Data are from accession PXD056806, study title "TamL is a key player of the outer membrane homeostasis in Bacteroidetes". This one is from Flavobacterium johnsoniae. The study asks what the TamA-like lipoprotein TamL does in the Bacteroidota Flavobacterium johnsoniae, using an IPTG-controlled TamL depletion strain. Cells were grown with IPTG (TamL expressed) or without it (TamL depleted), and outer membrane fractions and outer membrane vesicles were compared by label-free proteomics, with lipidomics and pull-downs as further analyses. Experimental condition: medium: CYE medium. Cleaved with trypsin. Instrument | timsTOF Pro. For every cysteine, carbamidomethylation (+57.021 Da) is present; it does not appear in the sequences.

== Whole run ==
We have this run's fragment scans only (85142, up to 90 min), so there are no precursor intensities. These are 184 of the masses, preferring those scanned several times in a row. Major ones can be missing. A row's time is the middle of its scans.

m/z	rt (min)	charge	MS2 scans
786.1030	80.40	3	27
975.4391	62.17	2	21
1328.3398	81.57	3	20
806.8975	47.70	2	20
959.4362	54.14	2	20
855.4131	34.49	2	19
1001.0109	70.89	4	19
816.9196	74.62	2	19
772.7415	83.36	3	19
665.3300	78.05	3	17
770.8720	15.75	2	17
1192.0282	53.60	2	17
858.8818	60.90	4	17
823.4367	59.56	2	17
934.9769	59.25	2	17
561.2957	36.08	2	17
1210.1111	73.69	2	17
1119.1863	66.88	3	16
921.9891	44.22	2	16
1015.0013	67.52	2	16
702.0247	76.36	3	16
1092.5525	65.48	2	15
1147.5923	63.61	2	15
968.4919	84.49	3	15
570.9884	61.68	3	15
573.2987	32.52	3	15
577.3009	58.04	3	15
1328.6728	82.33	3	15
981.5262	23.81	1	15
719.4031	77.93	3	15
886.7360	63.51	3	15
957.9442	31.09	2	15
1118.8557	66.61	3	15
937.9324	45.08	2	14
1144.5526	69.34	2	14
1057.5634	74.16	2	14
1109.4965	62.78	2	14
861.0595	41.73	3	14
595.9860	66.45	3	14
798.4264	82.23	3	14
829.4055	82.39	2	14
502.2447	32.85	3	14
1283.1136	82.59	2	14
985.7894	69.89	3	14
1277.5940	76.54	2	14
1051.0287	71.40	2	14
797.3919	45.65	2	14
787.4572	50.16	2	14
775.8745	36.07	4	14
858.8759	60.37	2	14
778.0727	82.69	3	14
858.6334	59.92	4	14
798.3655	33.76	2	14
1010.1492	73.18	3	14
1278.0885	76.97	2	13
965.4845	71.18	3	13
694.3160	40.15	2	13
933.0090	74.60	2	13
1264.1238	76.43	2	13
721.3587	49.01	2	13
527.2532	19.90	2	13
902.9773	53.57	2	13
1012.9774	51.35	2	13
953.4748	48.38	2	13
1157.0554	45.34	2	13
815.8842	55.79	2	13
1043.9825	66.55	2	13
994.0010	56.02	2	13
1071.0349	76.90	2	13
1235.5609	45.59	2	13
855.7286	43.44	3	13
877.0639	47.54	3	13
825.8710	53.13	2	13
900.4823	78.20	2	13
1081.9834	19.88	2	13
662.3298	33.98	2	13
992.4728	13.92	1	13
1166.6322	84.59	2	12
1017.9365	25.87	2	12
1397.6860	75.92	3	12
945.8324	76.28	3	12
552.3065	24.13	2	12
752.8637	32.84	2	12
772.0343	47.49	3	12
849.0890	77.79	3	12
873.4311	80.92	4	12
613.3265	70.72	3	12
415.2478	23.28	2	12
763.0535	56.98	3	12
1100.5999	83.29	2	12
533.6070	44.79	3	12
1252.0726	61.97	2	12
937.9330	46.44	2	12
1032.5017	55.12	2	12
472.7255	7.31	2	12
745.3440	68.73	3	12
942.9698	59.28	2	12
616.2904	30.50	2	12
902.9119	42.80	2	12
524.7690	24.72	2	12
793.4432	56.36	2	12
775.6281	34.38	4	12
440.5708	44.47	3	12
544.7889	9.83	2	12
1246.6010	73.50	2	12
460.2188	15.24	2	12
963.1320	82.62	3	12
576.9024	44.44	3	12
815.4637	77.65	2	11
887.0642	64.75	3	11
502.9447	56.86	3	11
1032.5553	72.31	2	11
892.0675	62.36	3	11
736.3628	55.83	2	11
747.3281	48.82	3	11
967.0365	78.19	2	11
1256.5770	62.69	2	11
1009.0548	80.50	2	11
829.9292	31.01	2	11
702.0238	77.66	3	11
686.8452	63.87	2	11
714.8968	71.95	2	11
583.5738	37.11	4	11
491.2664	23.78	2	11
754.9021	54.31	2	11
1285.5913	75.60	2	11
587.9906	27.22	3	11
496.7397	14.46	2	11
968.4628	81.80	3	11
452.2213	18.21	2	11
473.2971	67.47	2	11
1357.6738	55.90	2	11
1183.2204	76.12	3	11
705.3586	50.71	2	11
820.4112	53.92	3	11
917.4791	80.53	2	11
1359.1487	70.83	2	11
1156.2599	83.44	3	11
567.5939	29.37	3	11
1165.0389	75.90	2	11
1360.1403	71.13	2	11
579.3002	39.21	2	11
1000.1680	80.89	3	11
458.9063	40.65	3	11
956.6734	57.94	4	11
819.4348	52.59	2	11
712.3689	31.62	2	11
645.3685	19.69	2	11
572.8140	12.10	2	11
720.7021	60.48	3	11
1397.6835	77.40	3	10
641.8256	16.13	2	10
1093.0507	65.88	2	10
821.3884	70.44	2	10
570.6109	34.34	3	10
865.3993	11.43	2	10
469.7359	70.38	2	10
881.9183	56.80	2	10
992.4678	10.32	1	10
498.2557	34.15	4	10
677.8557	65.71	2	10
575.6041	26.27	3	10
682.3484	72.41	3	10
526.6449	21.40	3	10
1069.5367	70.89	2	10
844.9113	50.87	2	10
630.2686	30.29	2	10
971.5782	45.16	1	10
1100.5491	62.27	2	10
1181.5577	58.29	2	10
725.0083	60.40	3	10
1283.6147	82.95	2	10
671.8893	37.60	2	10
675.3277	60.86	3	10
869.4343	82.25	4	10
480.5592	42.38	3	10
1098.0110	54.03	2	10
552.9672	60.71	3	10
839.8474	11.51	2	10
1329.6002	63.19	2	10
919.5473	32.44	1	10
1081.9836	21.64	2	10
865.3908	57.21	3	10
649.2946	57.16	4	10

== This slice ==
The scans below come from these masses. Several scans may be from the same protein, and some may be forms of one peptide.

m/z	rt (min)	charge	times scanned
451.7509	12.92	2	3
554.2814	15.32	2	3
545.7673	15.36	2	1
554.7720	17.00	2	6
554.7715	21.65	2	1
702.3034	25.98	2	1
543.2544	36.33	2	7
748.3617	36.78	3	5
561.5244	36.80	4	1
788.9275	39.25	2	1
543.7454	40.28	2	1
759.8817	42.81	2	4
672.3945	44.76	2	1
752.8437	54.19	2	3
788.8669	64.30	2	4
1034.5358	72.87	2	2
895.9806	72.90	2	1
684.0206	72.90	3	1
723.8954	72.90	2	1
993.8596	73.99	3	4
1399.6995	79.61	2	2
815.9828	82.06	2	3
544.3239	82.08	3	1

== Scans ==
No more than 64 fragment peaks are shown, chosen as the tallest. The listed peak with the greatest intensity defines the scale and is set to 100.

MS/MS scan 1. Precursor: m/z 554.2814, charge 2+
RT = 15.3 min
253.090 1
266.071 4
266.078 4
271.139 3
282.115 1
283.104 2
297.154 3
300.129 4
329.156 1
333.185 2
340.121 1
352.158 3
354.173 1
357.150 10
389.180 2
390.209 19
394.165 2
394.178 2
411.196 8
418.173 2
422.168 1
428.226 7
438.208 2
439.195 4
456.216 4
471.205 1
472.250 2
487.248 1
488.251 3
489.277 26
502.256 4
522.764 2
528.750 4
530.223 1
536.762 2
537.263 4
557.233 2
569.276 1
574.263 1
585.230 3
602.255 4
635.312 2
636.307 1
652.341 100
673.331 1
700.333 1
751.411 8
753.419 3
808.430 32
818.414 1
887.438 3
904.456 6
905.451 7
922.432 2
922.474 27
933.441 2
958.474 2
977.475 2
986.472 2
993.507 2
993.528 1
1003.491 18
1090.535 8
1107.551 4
Top candidate: NANGVYVGSAR - very strong, 99%
Assignments:
mz,ion
333.19,y3
390.21,y4
489.28,y5
652.34,y6
751.41,y7
808.43,y8
922.47,y9
993.51,y10
300.13,b3
357.15,b4
456.22,b5
933.44,b10
472.25,y5-NH3
635.31,y6-NH3
904.46,y9-H2O
905.45,y9-NH3
488.25,y10-H2O^2
282.12,b3-H2O
283.10,b3-NH3
340.12,b4-NH3
438.21,b5-H2O
439.20,b5-NH3
602.26,b6-NH3
700.33,b7-H2O
329.16,a4
428.23,a5
1107.55,p
271.14,internal NGV

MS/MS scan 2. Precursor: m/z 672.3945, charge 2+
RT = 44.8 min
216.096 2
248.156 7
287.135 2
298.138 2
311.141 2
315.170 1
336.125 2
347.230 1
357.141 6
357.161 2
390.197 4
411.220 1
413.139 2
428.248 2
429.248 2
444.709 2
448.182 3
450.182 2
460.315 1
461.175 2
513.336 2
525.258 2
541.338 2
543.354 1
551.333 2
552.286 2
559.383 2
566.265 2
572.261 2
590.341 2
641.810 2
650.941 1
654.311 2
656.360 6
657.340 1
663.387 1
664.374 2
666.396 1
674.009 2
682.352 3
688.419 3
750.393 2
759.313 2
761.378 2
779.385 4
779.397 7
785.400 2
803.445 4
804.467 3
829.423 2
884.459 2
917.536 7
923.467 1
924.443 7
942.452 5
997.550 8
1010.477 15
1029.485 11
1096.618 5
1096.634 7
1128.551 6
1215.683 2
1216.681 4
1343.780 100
Top candidate: KGEILN[+0.9840]EVIVTK - very strong, 99%
Assignments:
mz,ion
248.16,y2
347.23,y3
460.32,y4
559.38,y5
688.42,y6
803.45,y7
1215.68,y11
315.17,b3
428.25,b4
541.34,b5
656.36,b6
785.40,b7
884.46,b8
997.55,b9
1096.62,b10
298.14,b3-NH3
411.22,b4-NH3
590.34,b11-H2O^2
513.34,a5
663.39,p-H2O^2
1343.78,p

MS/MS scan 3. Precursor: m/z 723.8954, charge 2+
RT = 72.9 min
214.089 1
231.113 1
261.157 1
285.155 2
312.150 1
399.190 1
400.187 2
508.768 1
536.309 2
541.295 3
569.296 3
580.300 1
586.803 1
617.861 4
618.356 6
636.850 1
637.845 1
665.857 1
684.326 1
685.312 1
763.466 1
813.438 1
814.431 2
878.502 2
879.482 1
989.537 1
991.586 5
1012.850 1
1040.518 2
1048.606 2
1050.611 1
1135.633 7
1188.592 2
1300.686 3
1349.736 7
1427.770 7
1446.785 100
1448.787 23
Top candidate: PDVSGLDKVEFLK - very strong, 99%
Assignments:
mz,ion
536.31,y4
763.47,y6
878.50,y7
991.59,y8
1048.61,y9
1135.63,y10
617.86,y11^2
1349.74,y12
399.19,b4
569.30,b6
684.33,b7
1040.52,b10
1300.69,b12
618.36,y5-NH3
1446.79,p

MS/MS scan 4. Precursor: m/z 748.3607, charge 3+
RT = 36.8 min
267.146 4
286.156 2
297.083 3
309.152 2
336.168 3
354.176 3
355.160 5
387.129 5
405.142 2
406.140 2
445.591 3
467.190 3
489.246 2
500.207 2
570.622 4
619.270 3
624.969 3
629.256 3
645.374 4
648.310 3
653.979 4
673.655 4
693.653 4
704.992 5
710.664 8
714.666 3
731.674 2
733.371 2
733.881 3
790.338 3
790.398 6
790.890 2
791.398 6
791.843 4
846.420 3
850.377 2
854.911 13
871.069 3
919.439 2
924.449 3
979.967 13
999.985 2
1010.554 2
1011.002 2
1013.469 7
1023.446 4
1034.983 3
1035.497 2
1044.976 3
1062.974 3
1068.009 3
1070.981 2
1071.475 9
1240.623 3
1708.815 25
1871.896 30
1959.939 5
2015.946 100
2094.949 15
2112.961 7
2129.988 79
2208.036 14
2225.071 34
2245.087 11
Top candidate: INGSYENSESFRDVVKNER - very strong, 99%
Assignments:
mz,ion
645.37,y5
733.37,y12^2
790.40,y13^2
1708.82,y14
854.91,y14^2
1871.90,y15
979.97,y16^2
2015.95,y17
2129.99,y18
710.66,y18^3
1034.98,b18^2
286.16,y2-H2O
2112.96,y18-NH3
267.15,b3-H2O
354.18,b4-H2O
355.16,b4-NH3

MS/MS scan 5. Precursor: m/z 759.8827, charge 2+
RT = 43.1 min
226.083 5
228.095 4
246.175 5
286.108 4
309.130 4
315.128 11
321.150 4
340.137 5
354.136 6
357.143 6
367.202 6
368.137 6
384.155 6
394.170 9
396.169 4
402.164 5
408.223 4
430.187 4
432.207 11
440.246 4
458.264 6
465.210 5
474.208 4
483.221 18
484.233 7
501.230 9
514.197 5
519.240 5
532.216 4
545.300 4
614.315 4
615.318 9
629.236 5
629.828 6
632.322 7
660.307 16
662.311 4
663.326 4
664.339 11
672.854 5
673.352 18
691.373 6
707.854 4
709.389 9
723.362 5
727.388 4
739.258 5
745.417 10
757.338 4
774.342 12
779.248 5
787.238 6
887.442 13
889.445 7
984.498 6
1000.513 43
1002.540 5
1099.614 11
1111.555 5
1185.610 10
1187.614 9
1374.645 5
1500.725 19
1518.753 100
Top candidate: SSSASVLLNHDFNK - strong, 90%
Assignments:
mz,ion
408.22,y3
660.31,y5
774.34,y6
887.44,y7
1000.51,y8
672.85,y12^2
519.24,b6
632.32,b7
745.42,b8
1111.56,b11
757.34,y6-NH3
664.34,y12-NH3^2
707.85,y13-NH3^2
315.13,b4-H2O
402.16,b5-H2O
501.23,b6-H2O
614.32,b7-H2O
727.39,b8-H2O
1518.75,p

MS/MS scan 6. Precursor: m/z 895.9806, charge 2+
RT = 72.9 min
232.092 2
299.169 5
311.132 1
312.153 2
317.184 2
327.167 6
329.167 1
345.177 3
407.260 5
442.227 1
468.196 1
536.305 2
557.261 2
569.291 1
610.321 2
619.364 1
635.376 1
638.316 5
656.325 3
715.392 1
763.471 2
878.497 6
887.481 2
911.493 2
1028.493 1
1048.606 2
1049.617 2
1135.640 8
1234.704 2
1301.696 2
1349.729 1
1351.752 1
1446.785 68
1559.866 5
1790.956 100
Compared with scan 3, the neutral mass is about 344.17 Da heavier. The peaks in common include scan 3's y4, y6, y7, y9, y10 and y12. Shifted by that mass: that scan's b7 to 1028.49 (b11 here).
Top candidate: SGSIPDVSGLDKVEFLK - very strong, 99%
Assignments:
mz,ion
536.31,y4
635.38,y5
763.47,y6
878.50,y7
1048.61,y9
1135.64,y10
1234.70,y11
1349.73,y12
1446.79,y13
1559.87,y14
232.09,b3
345.18,b4
442.23,b5
557.26,b6
656.33,b7
1028.49,b11
327.17,b4-H2O
638.32,b7-H2O
317.18,a4
1790.96,p
312.15,internal PDV
569.29,internal PDVSGL
1049.62,y9 iso1

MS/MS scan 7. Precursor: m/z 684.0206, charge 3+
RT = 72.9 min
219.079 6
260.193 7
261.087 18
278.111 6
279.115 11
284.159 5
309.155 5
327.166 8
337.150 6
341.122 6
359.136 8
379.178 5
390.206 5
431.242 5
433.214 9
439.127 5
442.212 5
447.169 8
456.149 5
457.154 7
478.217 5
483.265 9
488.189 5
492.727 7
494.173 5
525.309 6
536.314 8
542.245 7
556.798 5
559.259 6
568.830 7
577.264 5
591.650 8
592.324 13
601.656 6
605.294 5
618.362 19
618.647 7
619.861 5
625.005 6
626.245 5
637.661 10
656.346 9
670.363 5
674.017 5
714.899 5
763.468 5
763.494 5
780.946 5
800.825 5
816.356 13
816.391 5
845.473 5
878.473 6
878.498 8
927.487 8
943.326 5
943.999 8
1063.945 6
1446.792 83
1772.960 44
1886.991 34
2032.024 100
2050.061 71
Top candidate: YNSGS[-18.0106]IPDVSGLDKVEFLK - very weak, 20% / YNS[-18.0106]GSIPDVSGLDKVEFLK - very weak, 20%
Assignments for the first candidate:
mz,ion
260.19,y2
536.31,y4
763.47,y6
878.50,y7
1446.79,y13
1772.96,y17
591.65,y17^3
1886.99,y18
944.00,y18^2
278.11,b2
816.36,b8
618.36,y5-NH3
431.24,y7-NH3^2
714.90,y13-H2O^2
878.47,y17-NH3^2
261.09,b2-NH3
337.15,a3
2050.06,p
327.17,internal SGS[-18.0106]I
390.21,internal EFL

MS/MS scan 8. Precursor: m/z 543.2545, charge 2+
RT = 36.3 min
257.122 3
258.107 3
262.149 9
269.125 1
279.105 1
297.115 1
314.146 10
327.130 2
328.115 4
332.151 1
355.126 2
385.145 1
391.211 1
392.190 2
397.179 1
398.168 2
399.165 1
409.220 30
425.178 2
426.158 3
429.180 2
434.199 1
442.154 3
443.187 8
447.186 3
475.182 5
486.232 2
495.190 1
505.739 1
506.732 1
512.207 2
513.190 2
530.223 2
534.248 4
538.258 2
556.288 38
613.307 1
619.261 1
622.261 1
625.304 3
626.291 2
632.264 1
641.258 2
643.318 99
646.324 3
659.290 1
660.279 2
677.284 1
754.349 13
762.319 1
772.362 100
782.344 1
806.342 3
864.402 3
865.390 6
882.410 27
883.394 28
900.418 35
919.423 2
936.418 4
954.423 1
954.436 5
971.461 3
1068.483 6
Top candidate: GGAQESFFSR - very strong, 99%
Assignments:
mz,ion
262.15,y2
409.22,y3
556.29,y4
643.32,y5
772.36,y6
900.42,y7
971.46,y8
486.23,y8^2
314.15,b4
443.19,b5
530.22,b6
677.28,b7
391.21,y3-H2O
392.19,y3-NH3
625.30,y5-H2O
626.29,y5-NH3
754.35,y6-H2O
882.41,y7-H2O
883.39,y7-NH3
954.44,y8-NH3
505.74,y9-H2O^2
297.12,b4-NH3
425.18,b5-H2O
426.16,b5-NH3
512.21,b6-H2O
513.19,b6-NH3
806.34,b8-H2O
534.25,p-H2O^2
257.12,internal GAQ
258.11,internal QE

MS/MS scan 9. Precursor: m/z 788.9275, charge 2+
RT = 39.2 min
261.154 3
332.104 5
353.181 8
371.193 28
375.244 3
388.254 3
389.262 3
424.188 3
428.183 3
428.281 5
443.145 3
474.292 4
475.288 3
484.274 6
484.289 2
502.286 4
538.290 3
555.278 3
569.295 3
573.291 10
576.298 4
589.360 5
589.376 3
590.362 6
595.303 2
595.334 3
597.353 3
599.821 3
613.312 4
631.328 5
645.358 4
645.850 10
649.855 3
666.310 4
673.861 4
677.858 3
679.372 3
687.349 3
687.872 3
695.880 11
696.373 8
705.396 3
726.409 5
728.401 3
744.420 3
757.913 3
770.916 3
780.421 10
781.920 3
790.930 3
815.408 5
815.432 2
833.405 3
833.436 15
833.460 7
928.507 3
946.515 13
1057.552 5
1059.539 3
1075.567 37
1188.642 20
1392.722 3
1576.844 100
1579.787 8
Top candidate: SVTTIEIEDSKINK - very strong, 99%
Assignments:
mz,ion
261.15,y2
589.36,y5
833.44,y7
946.52,y8
1075.57,y9
538.29,y9^2
1188.64,y10
645.36,y11^2
695.88,y12^2
502.29,b5
631.33,b6
744.42,b7
815.43,y7-H2O
928.51,y8-H2O
1057.55,y9-H2O
687.35,y12-NH3^2
371.19,b4-H2O
484.27,b5-H2O
613.31,b6-H2O
726.41,b7-H2O
649.86,b12-H2O^2
474.29,a5
780.42,p-NH3^2
1576.84,p

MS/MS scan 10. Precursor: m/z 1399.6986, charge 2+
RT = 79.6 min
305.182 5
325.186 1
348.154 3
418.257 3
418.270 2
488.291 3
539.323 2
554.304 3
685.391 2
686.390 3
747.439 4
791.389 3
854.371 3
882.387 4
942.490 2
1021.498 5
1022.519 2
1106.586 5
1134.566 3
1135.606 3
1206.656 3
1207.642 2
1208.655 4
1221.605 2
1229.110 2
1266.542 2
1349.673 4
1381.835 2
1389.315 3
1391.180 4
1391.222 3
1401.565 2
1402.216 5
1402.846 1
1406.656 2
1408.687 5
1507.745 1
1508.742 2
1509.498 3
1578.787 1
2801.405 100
Top candidate: TQITLQGDYLSADWTPDFGTGIIGTK - strong, 90%
Assignments:
mz,ion
305.18,y3
418.27,y4
1206.66,y12
1507.75,y14
1578.79,y15
685.39,b6
1406.66,b13
325.19,b3-H2O
539.32,b5-H2O
1391.18,p-NH3^2
1508.74,y14 iso1

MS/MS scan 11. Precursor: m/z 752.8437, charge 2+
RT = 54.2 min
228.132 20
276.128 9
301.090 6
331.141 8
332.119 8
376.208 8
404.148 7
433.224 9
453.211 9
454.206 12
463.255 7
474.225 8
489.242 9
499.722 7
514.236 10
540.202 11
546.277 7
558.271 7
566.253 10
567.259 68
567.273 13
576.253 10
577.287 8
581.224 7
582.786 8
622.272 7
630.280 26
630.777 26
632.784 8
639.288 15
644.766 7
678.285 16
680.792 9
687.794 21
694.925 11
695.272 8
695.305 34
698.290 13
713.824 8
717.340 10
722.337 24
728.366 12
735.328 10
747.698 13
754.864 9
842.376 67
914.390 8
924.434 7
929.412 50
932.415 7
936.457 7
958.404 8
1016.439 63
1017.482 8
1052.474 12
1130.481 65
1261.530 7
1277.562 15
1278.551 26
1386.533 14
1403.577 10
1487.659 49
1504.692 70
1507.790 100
Top candidate: LNFNSSFQNYDR - very strong, 99%
Assignments:
mz,ion
453.21,y3
567.26,y4
695.31,y5
842.38,y6
929.41,y7
1016.44,y8
1130.48,y9
1277.56,y10
639.29,y10^2
228.13,b2
489.24,b4
1052.47,b9
678.29,y5-NH3
499.72,y8-H2O^2
630.28,y10-H2O^2
630.78,y10-NH3^2
687.79,y11-NH3^2
558.27,b5-H2O

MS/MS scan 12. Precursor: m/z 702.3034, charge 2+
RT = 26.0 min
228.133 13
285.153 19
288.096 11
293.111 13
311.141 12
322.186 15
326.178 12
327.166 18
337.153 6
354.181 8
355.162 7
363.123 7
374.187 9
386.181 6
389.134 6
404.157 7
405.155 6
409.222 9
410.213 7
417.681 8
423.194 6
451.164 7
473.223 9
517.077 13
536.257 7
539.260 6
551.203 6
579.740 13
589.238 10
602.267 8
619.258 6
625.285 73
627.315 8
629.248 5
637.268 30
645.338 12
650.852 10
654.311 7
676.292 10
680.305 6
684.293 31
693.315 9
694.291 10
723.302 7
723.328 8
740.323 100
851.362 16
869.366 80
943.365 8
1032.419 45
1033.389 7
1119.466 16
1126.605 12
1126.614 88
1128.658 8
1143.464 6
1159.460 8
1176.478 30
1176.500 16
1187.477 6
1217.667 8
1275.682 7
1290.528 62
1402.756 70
Relative to scan 4, this peptide measures about 839.47 Da lighter. Moved by the same mass: scan 4's y14 to 869.37 (y7 here), y15 to 1032.42 (y8 here), y17 to 1176.48 (y10 here), y18 to 1290.53 (y11 here).
Top candidate: INGSYEN[+0.9840]SESFR - very strong, 99%
Assignments:
mz,ion
322.19,y2
409.22,y3
625.29,y5
740.32,y6
869.37,y7
1032.42,y8
1119.47,y9
1176.48,y10
1290.53,y11
228.13,b2
285.15,b3
723.30,y6-NH3
851.36,y7-H2O
1159.46,y10-NH3
579.74,y10-H2O^2
354.18,b4-H2O
355.16,b4-NH3
693.32,p-H2O^2
293.11,internal YE

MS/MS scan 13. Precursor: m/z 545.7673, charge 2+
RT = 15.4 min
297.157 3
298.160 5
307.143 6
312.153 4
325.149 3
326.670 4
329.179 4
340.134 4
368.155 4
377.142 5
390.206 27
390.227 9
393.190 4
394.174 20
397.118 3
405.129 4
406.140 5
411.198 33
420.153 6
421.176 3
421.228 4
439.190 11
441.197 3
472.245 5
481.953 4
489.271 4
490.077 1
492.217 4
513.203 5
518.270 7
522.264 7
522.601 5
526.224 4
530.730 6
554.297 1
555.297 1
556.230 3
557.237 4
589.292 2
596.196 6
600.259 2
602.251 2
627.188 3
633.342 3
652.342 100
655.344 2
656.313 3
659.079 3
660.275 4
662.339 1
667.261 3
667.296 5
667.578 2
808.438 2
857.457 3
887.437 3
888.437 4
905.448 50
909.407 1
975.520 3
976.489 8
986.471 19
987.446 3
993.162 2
Compared with scan 1, this peptide measures about 17.03 Da lighter. Shared peaks include scan 1's y4, y5, y6 and y8. Shifted by that mass: that scan's b5 to 439.19, y9 to 905.45, y10 to 976.49.
Top candidate: NAN[-17.0265]GVYVGSAR - moderate, 70%
Assignments:
mz,ion
390.21,y4
489.27,y5
652.34,y6
326.67,y6^2
808.44,y8
905.45,y9
976.49,y10
439.19,b5
602.25,b6
472.25,y5-NH3
887.44,y9-H2O
888.44,y9-NH3
421.18,b5-H2O
411.20,a5
325.15,internal AN[-17.0265]GV

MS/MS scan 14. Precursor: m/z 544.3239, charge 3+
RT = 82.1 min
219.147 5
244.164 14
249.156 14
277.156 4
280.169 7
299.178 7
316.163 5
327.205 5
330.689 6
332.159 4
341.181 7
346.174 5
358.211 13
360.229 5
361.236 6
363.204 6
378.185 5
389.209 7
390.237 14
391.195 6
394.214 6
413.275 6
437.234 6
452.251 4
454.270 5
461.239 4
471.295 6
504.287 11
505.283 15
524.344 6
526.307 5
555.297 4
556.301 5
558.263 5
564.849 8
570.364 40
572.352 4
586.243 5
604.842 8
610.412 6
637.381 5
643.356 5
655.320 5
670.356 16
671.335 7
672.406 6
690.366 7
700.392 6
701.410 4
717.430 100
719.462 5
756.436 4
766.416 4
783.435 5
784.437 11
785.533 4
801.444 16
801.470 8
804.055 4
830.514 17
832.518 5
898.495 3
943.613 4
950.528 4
Top candidate: LYINPSLLFVINPK - very strong, 99%
Assignments:
mz,ion
244.16,y2
358.21,y3
471.30,y4
570.36,y5
717.43,y6
830.51,y7
943.61,y8
277.16,b2
390.24,b3
504.29,b4
801.44,b7
341.18,y3-NH3
454.27,y4-NH3
700.39,y6-NH3
670.36,b6-H2O
671.34,b6-NH3
783.44,b7-H2O
784.44,b7-NH3
249.16,a2
327.21,internal VIN
360.23,internal LFV

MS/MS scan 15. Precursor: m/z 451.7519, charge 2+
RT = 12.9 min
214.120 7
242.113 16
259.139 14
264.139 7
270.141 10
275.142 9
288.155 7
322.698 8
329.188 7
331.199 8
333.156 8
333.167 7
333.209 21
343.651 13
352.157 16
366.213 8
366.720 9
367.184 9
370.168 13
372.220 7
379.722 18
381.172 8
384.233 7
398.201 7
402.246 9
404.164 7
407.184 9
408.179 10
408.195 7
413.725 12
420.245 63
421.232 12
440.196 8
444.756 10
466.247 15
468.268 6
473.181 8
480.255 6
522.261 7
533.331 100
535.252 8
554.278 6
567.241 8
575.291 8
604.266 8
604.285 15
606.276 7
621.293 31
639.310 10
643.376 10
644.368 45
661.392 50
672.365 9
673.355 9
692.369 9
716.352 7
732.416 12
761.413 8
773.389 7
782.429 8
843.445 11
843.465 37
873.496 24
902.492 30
Top candidate: ST[-18.0106]AQLSSVK - weak, 55% / S[-18.0106]TAQLSSVK - very weak, 35%
Assignments for the first candidate:
mz,ion
333.21,y3
420.25,y4
533.33,y5
661.39,y6
331.20,y6^2
732.42,y7
366.72,y7^2
242.11,b3
370.17,b4
643.38,y6-H2O
644.37,y6-NH3
352.16,b4-H2O
639.31,b7-H2O
214.12,a3
902.49,p
288.16,internal LSS

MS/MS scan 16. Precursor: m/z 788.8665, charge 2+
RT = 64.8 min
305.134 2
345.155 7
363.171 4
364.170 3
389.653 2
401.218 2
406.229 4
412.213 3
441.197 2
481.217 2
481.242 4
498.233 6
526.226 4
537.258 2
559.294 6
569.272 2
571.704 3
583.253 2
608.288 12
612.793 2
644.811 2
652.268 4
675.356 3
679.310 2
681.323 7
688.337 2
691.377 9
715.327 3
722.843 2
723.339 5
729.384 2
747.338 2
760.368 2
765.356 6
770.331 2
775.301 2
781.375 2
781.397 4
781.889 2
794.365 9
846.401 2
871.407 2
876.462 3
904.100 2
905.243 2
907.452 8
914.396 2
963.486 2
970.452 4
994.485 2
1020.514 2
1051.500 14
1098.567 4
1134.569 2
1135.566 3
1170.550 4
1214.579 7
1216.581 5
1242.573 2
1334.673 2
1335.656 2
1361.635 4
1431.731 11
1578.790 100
Top candidate: NTFYGSLWSN[+0.9840]GTTK - very strong, 98%
Assignments:
mz,ion
406.23,y4
608.29,y6
794.37,y7
907.45,y8
994.49,y9
1051.50,y10
1214.58,y11
1361.64,y12
681.32,y12^2
363.17,b3
526.23,b4
583.25,b5
722.84,y13-H2O^2
723.34,y13-NH3^2
345.16,b3-H2O
652.27,b6-H2O
765.36,b7-H2O
498.23,a4

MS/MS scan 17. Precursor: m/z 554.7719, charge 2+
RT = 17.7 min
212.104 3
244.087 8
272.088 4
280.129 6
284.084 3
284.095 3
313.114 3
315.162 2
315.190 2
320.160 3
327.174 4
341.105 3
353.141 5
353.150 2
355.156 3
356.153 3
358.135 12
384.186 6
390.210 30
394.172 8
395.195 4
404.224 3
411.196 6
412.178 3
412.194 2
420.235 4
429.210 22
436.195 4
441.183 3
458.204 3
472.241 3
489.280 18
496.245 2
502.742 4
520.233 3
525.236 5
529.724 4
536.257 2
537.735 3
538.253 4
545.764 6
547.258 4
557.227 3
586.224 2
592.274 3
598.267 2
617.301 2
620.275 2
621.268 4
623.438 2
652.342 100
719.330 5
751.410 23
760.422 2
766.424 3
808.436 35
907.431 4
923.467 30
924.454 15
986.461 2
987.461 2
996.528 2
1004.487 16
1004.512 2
Compared with scan 1, this peptide measures about 0.98 Da heavier. The peaks in common include that scan's y4, y5, y6, y7 and y8. Moved by the same mass: that scan's b4 to 358.14, y9 to 923.47.
Top candidate: NAN[+0.9840]GVYVGSAR - strong, 95%
Assignments:
mz,ion
390.21,y4
489.28,y5
652.34,y6
751.41,y7
808.44,y8
923.47,y9
358.14,b4
620.28,b6
719.33,b7
284.08,b3-NH3
341.11,b4-NH3
592.27,a6
545.76,p-H2O^2
320.16,internal GVY

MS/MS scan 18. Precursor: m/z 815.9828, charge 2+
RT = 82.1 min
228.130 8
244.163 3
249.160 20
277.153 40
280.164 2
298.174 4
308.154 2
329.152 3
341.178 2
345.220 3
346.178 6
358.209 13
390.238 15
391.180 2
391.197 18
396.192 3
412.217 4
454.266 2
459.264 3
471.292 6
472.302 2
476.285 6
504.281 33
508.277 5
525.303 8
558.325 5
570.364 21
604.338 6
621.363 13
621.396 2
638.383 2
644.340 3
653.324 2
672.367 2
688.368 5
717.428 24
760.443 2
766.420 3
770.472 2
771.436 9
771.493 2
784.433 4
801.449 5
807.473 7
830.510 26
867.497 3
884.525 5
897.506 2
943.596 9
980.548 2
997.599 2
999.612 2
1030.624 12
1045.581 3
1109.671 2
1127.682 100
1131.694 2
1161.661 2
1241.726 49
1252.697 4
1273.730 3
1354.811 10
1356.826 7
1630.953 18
Same neutral mass as scan 14, in a different charge state and at about the same time. Recurring here: scan 14's b7, y2, y3, y4, y5, y6, y7 and y8.
Top candidate: LYINPSLLFVINPK - very strong, 99%
Assignments:
mz,ion
244.16,y2
358.21,y3
471.29,y4
570.36,y5
717.43,y6
830.51,y7
943.60,y8
472.30,y8^2
1030.62,y9
1127.68,y10
1241.73,y11
621.36,y11^2
1354.81,y12
277.15,b2
390.24,b3
504.28,b4
688.37,b6
801.45,b7
341.18,y3-NH3
454.27,y4-NH3
1109.67,y10-H2O
897.51,b8-NH3
249.16,a2
476.29,a4
807.47,p-NH3^2
1630.95,p
280.16,internal PSL-H2O
298.17,internal PSL
391.20,internal YIN
412.22,internal INPS
558.33,internal PSLLF

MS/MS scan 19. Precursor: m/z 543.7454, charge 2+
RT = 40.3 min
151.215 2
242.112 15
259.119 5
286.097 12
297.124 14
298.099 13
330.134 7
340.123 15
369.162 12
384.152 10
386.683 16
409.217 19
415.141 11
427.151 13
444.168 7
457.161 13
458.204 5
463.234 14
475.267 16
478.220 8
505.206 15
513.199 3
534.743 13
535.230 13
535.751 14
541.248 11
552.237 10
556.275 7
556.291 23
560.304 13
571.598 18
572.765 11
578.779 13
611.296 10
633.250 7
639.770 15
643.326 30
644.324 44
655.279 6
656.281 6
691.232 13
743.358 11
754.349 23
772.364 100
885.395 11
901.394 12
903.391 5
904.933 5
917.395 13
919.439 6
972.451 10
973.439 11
Compared with scan 8, the neutral mass is about 0.98 Da heavier. Shared peaks include scan 8's y3, y4, y5 and y6. Shifted by that mass: scan 8's b5 to 444.17, y7 to 901.39, y8 to 972.45.
Top candidate: GGAQ[+0.9840]ESFFSR - very strong, 99%
Assignments:
mz,ion
409.22,y3
556.29,y4
643.33,y5
772.36,y6
386.68,y6^2
901.39,y7
972.45,y8
444.17,b5
754.35,y6-H2O
478.22,y8-NH3^2
297.12,b4-H2O
298.10,b4-NH3
427.15,b5-NH3
513.20,b6-H2O
534.74,p-H2O^2
535.23,p-NH3^2

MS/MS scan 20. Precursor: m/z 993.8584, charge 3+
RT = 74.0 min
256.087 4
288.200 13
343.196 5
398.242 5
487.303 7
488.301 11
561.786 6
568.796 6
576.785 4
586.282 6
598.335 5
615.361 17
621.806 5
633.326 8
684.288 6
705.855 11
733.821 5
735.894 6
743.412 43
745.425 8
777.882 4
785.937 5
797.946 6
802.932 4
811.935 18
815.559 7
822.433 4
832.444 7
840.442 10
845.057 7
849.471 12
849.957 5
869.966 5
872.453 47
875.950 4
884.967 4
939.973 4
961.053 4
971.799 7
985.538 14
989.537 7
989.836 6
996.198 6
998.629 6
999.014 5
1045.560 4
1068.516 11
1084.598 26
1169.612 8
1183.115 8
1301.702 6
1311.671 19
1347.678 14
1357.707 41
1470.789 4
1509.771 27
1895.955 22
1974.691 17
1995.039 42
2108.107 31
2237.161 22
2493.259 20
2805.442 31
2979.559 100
Top candidate: SGLKPMDNPQTIQVIGSEVIEQQQAIR - very strong, 99%
Assignments:
mz,ion
288.20,y2
487.30,y4
615.36,y5
743.41,y6
872.45,y7
985.54,y8
1084.60,y9
1357.71,y12
1470.79,y13
735.89,y13^2
849.47,y15^2
1068.52,b10
705.86,b13^2
1509.77,b14
811.94,b15^2
840.44,b16^2
1895.96,b18
1995.04,b19
2108.11,b20
2237.16,b21
1183.12,b22^2
2493.26,b23
2805.44,b26
598.34,y5-NH3
633.33,b12-NH3^2
802.93,b15-H2O^2
939.97,b18-NH3^2
1045.56,b20-H2O^2
2979.56,p
343.20,internal QTI
398.24,internal QVIG

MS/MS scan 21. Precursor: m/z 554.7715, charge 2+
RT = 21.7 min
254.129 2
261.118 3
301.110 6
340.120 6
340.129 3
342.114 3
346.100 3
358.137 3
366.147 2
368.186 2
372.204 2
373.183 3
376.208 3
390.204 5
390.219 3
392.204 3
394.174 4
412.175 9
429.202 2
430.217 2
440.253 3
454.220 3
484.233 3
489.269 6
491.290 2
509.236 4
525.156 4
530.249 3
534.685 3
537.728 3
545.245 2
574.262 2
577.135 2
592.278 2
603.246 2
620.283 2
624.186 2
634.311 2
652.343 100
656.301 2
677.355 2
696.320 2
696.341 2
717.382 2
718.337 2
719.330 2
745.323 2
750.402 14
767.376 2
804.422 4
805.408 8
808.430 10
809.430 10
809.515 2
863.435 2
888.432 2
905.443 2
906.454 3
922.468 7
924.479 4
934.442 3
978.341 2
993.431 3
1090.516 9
Same precursor as scan 17, but 4 min later. A modification may sit on another residue here, which would move the fragments between the two sites. The peaks in common include scan 17's b4, b7, y4, y5, y6 and y8.
Top candidate: N[+0.9840]ANGVYVGSAR - strong, 90% / NAN[+0.9840]GVYVGSAR - very weak, 10%
Assignments for the first candidate:
mz,ion
390.20,y4
489.27,y5
652.34,y6
376.21,y7^2
808.43,y8
922.47,y9
301.11,b3
358.14,b4
719.33,b7
934.44,b10
372.20,y4-H2O
373.18,y4-NH3
905.44,y9-NH3
340.13,b4-H2O
603.25,b6-NH3
809.43,y8 iso1

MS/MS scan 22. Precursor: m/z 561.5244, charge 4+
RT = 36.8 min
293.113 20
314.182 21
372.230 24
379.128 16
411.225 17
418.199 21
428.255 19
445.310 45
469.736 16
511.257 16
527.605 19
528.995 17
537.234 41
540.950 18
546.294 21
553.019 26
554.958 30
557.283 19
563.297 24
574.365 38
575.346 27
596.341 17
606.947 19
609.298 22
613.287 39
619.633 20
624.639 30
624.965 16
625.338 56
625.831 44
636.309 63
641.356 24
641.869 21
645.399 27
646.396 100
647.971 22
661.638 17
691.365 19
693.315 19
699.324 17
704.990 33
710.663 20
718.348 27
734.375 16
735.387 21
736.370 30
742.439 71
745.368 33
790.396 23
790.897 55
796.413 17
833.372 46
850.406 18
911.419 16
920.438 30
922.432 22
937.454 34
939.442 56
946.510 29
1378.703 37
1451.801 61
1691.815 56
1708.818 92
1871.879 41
Same neutral mass as scan 4, at another charge and at about the same time. The peaks in common include scan 4's y13^2, y14, y15 and y18^3.
Top candidate: INGSYENSESFRDVVKNER - strong, 90%
Assignments:
mz,ion
418.20,y3
546.29,y4
625.34,y10^2
1378.70,y11
790.40,y13^2
1708.82,y14
1871.88,y15
624.64,y15^3
710.66,y18^3
609.30,b16^3
314.18,y5-H2O^2
1691.82,y14-NH3
Further peaks fit a co-eluting peptide: DNGIHVVDSPAEIGKK (3+, m/z 560.30): y4 445.31, b6 636.31, y7 742.44, b8 850.41

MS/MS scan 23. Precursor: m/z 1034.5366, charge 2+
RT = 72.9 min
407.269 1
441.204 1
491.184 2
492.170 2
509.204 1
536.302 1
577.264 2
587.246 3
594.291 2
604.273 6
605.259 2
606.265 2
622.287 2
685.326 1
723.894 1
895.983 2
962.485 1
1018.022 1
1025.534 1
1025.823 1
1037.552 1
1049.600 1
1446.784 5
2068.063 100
Relative to scan 6, this peptide measures about 277.11 Da heavier. The peaks in common include scan 6's y4 and y13. Moved by the same mass: scan 6's b3 to 509.20 (b5 here), b4 to 622.29 (b6 here).
Top candidate: YNSGSIPDVSGLDKVEFLK - strong, 90%
Assignments:
mz,ion
407.27,y3
536.30,y4
1446.78,y13
723.89,y13^2
895.98,y17^2
509.20,b5
622.29,b6
491.18,b5-H2O
492.17,b5-NH3
604.27,b6-H2O
605.26,b6-NH3
594.29,a6
1025.53,p-H2O^2
2068.06,p

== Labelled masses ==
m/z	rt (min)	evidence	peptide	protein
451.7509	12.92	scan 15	ST[-18.0106]AQLSSVK (site uncertain)	TonB-dependent siderophore receptor (A5FHK7)
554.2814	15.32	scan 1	NANGVYVGSAR	TonB-dependent siderophore receptor (A5FHK7)
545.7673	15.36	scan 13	NAN[-17.0265]GVYVGSAR (uncertain)	TonB-dependent siderophore receptor (A5FHK7), if the peptide is right
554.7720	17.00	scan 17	NAN[+0.9840]GVYVGSAR	TonB-dependent siderophore receptor (A5FHK7)
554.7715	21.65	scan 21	N[+0.9840]ANGVYVGSAR (site uncertain)	TonB-dependent siderophore receptor (A5FHK7)
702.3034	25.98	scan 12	INGSYEN[+0.9840]SESFR	TonB-dependent siderophore receptor (A5FHK7)
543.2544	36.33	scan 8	GGAQESFFSR	TonB-dependent siderophore receptor (A5FHK7)
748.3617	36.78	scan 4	INGSYENSESFRDVVKNER	TonB-dependent siderophore receptor (A5FHK7)
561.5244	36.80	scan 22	INGSYENSESFRDVVKNER	TonB-dependent siderophore receptor (A5FHK7)
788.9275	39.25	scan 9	SVTTIEIEDSKINK	Flagellin biosynthesis protein FlgD (A5FCJ7)
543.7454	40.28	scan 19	GGAQ[+0.9840]ESFFSR	TonB-dependent siderophore receptor (A5FHK7)
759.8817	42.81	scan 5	SSSASVLLNHDFNK	TonB-dependent siderophore receptor (A5FHK7)
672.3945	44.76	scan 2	KGEILN[+0.9840]EVIVTK	TonB-dependent siderophore receptor (A5FHK7)
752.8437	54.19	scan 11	LNFNSSFQNYDR	TonB-dependent siderophore receptor (A5FHK7)
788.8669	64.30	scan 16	NTFYGSLWSN[+0.9840]GTTK	TonB-dependent siderophore receptor (A5FHK7)
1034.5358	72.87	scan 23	YNSGSIPDVSGLDKVEFLK	TonB-dependent siderophore receptor (A5FHK7)
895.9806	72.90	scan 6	SGSIPDVSGLDKVEFLK	TonB-dependent siderophore receptor (A5FHK7)
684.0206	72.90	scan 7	YNSGS[-18.0106]IPDVSGLDKVEFLK (only a guess)	TonB-dependent siderophore receptor (A5FHK7), if the peptide is right
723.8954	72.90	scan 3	PDVSGLDKVEFLK	TonB-dependent siderophore receptor (A5FHK7)
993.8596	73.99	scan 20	SGLKPMDNPQTIQVIGSEVIEQQQAIR	TonB-dependent siderophore receptor (A5FHK7)
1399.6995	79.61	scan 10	TQITLQGDYLSADWTPDFGTGIIGTK	TonB-dependent siderophore receptor (A5FHK7)
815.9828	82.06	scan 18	LYINPSLLFVINPK	TonB-dependent siderophore receptor (A5FHK7)
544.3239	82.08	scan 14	LYINPSLLFVINPK	TonB-dependent siderophore receptor (A5FHK7)

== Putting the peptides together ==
- Scans 1, 2, 3, 4, 5, 6, 8, 10, 11, 12, 14, 15, 16, 17, 18, 19, 20, 21, 22 and 23: 15 peptides of TonB-dependent siderophore receptor (Fjoh_2280, A5FHK7). These scans cover residues 38-49, 61-87, 94-114, 130-148, 207-265, 272-299, 303-314 and 318-326 of its 742 residues. Scans 7 and 13 may belong here too.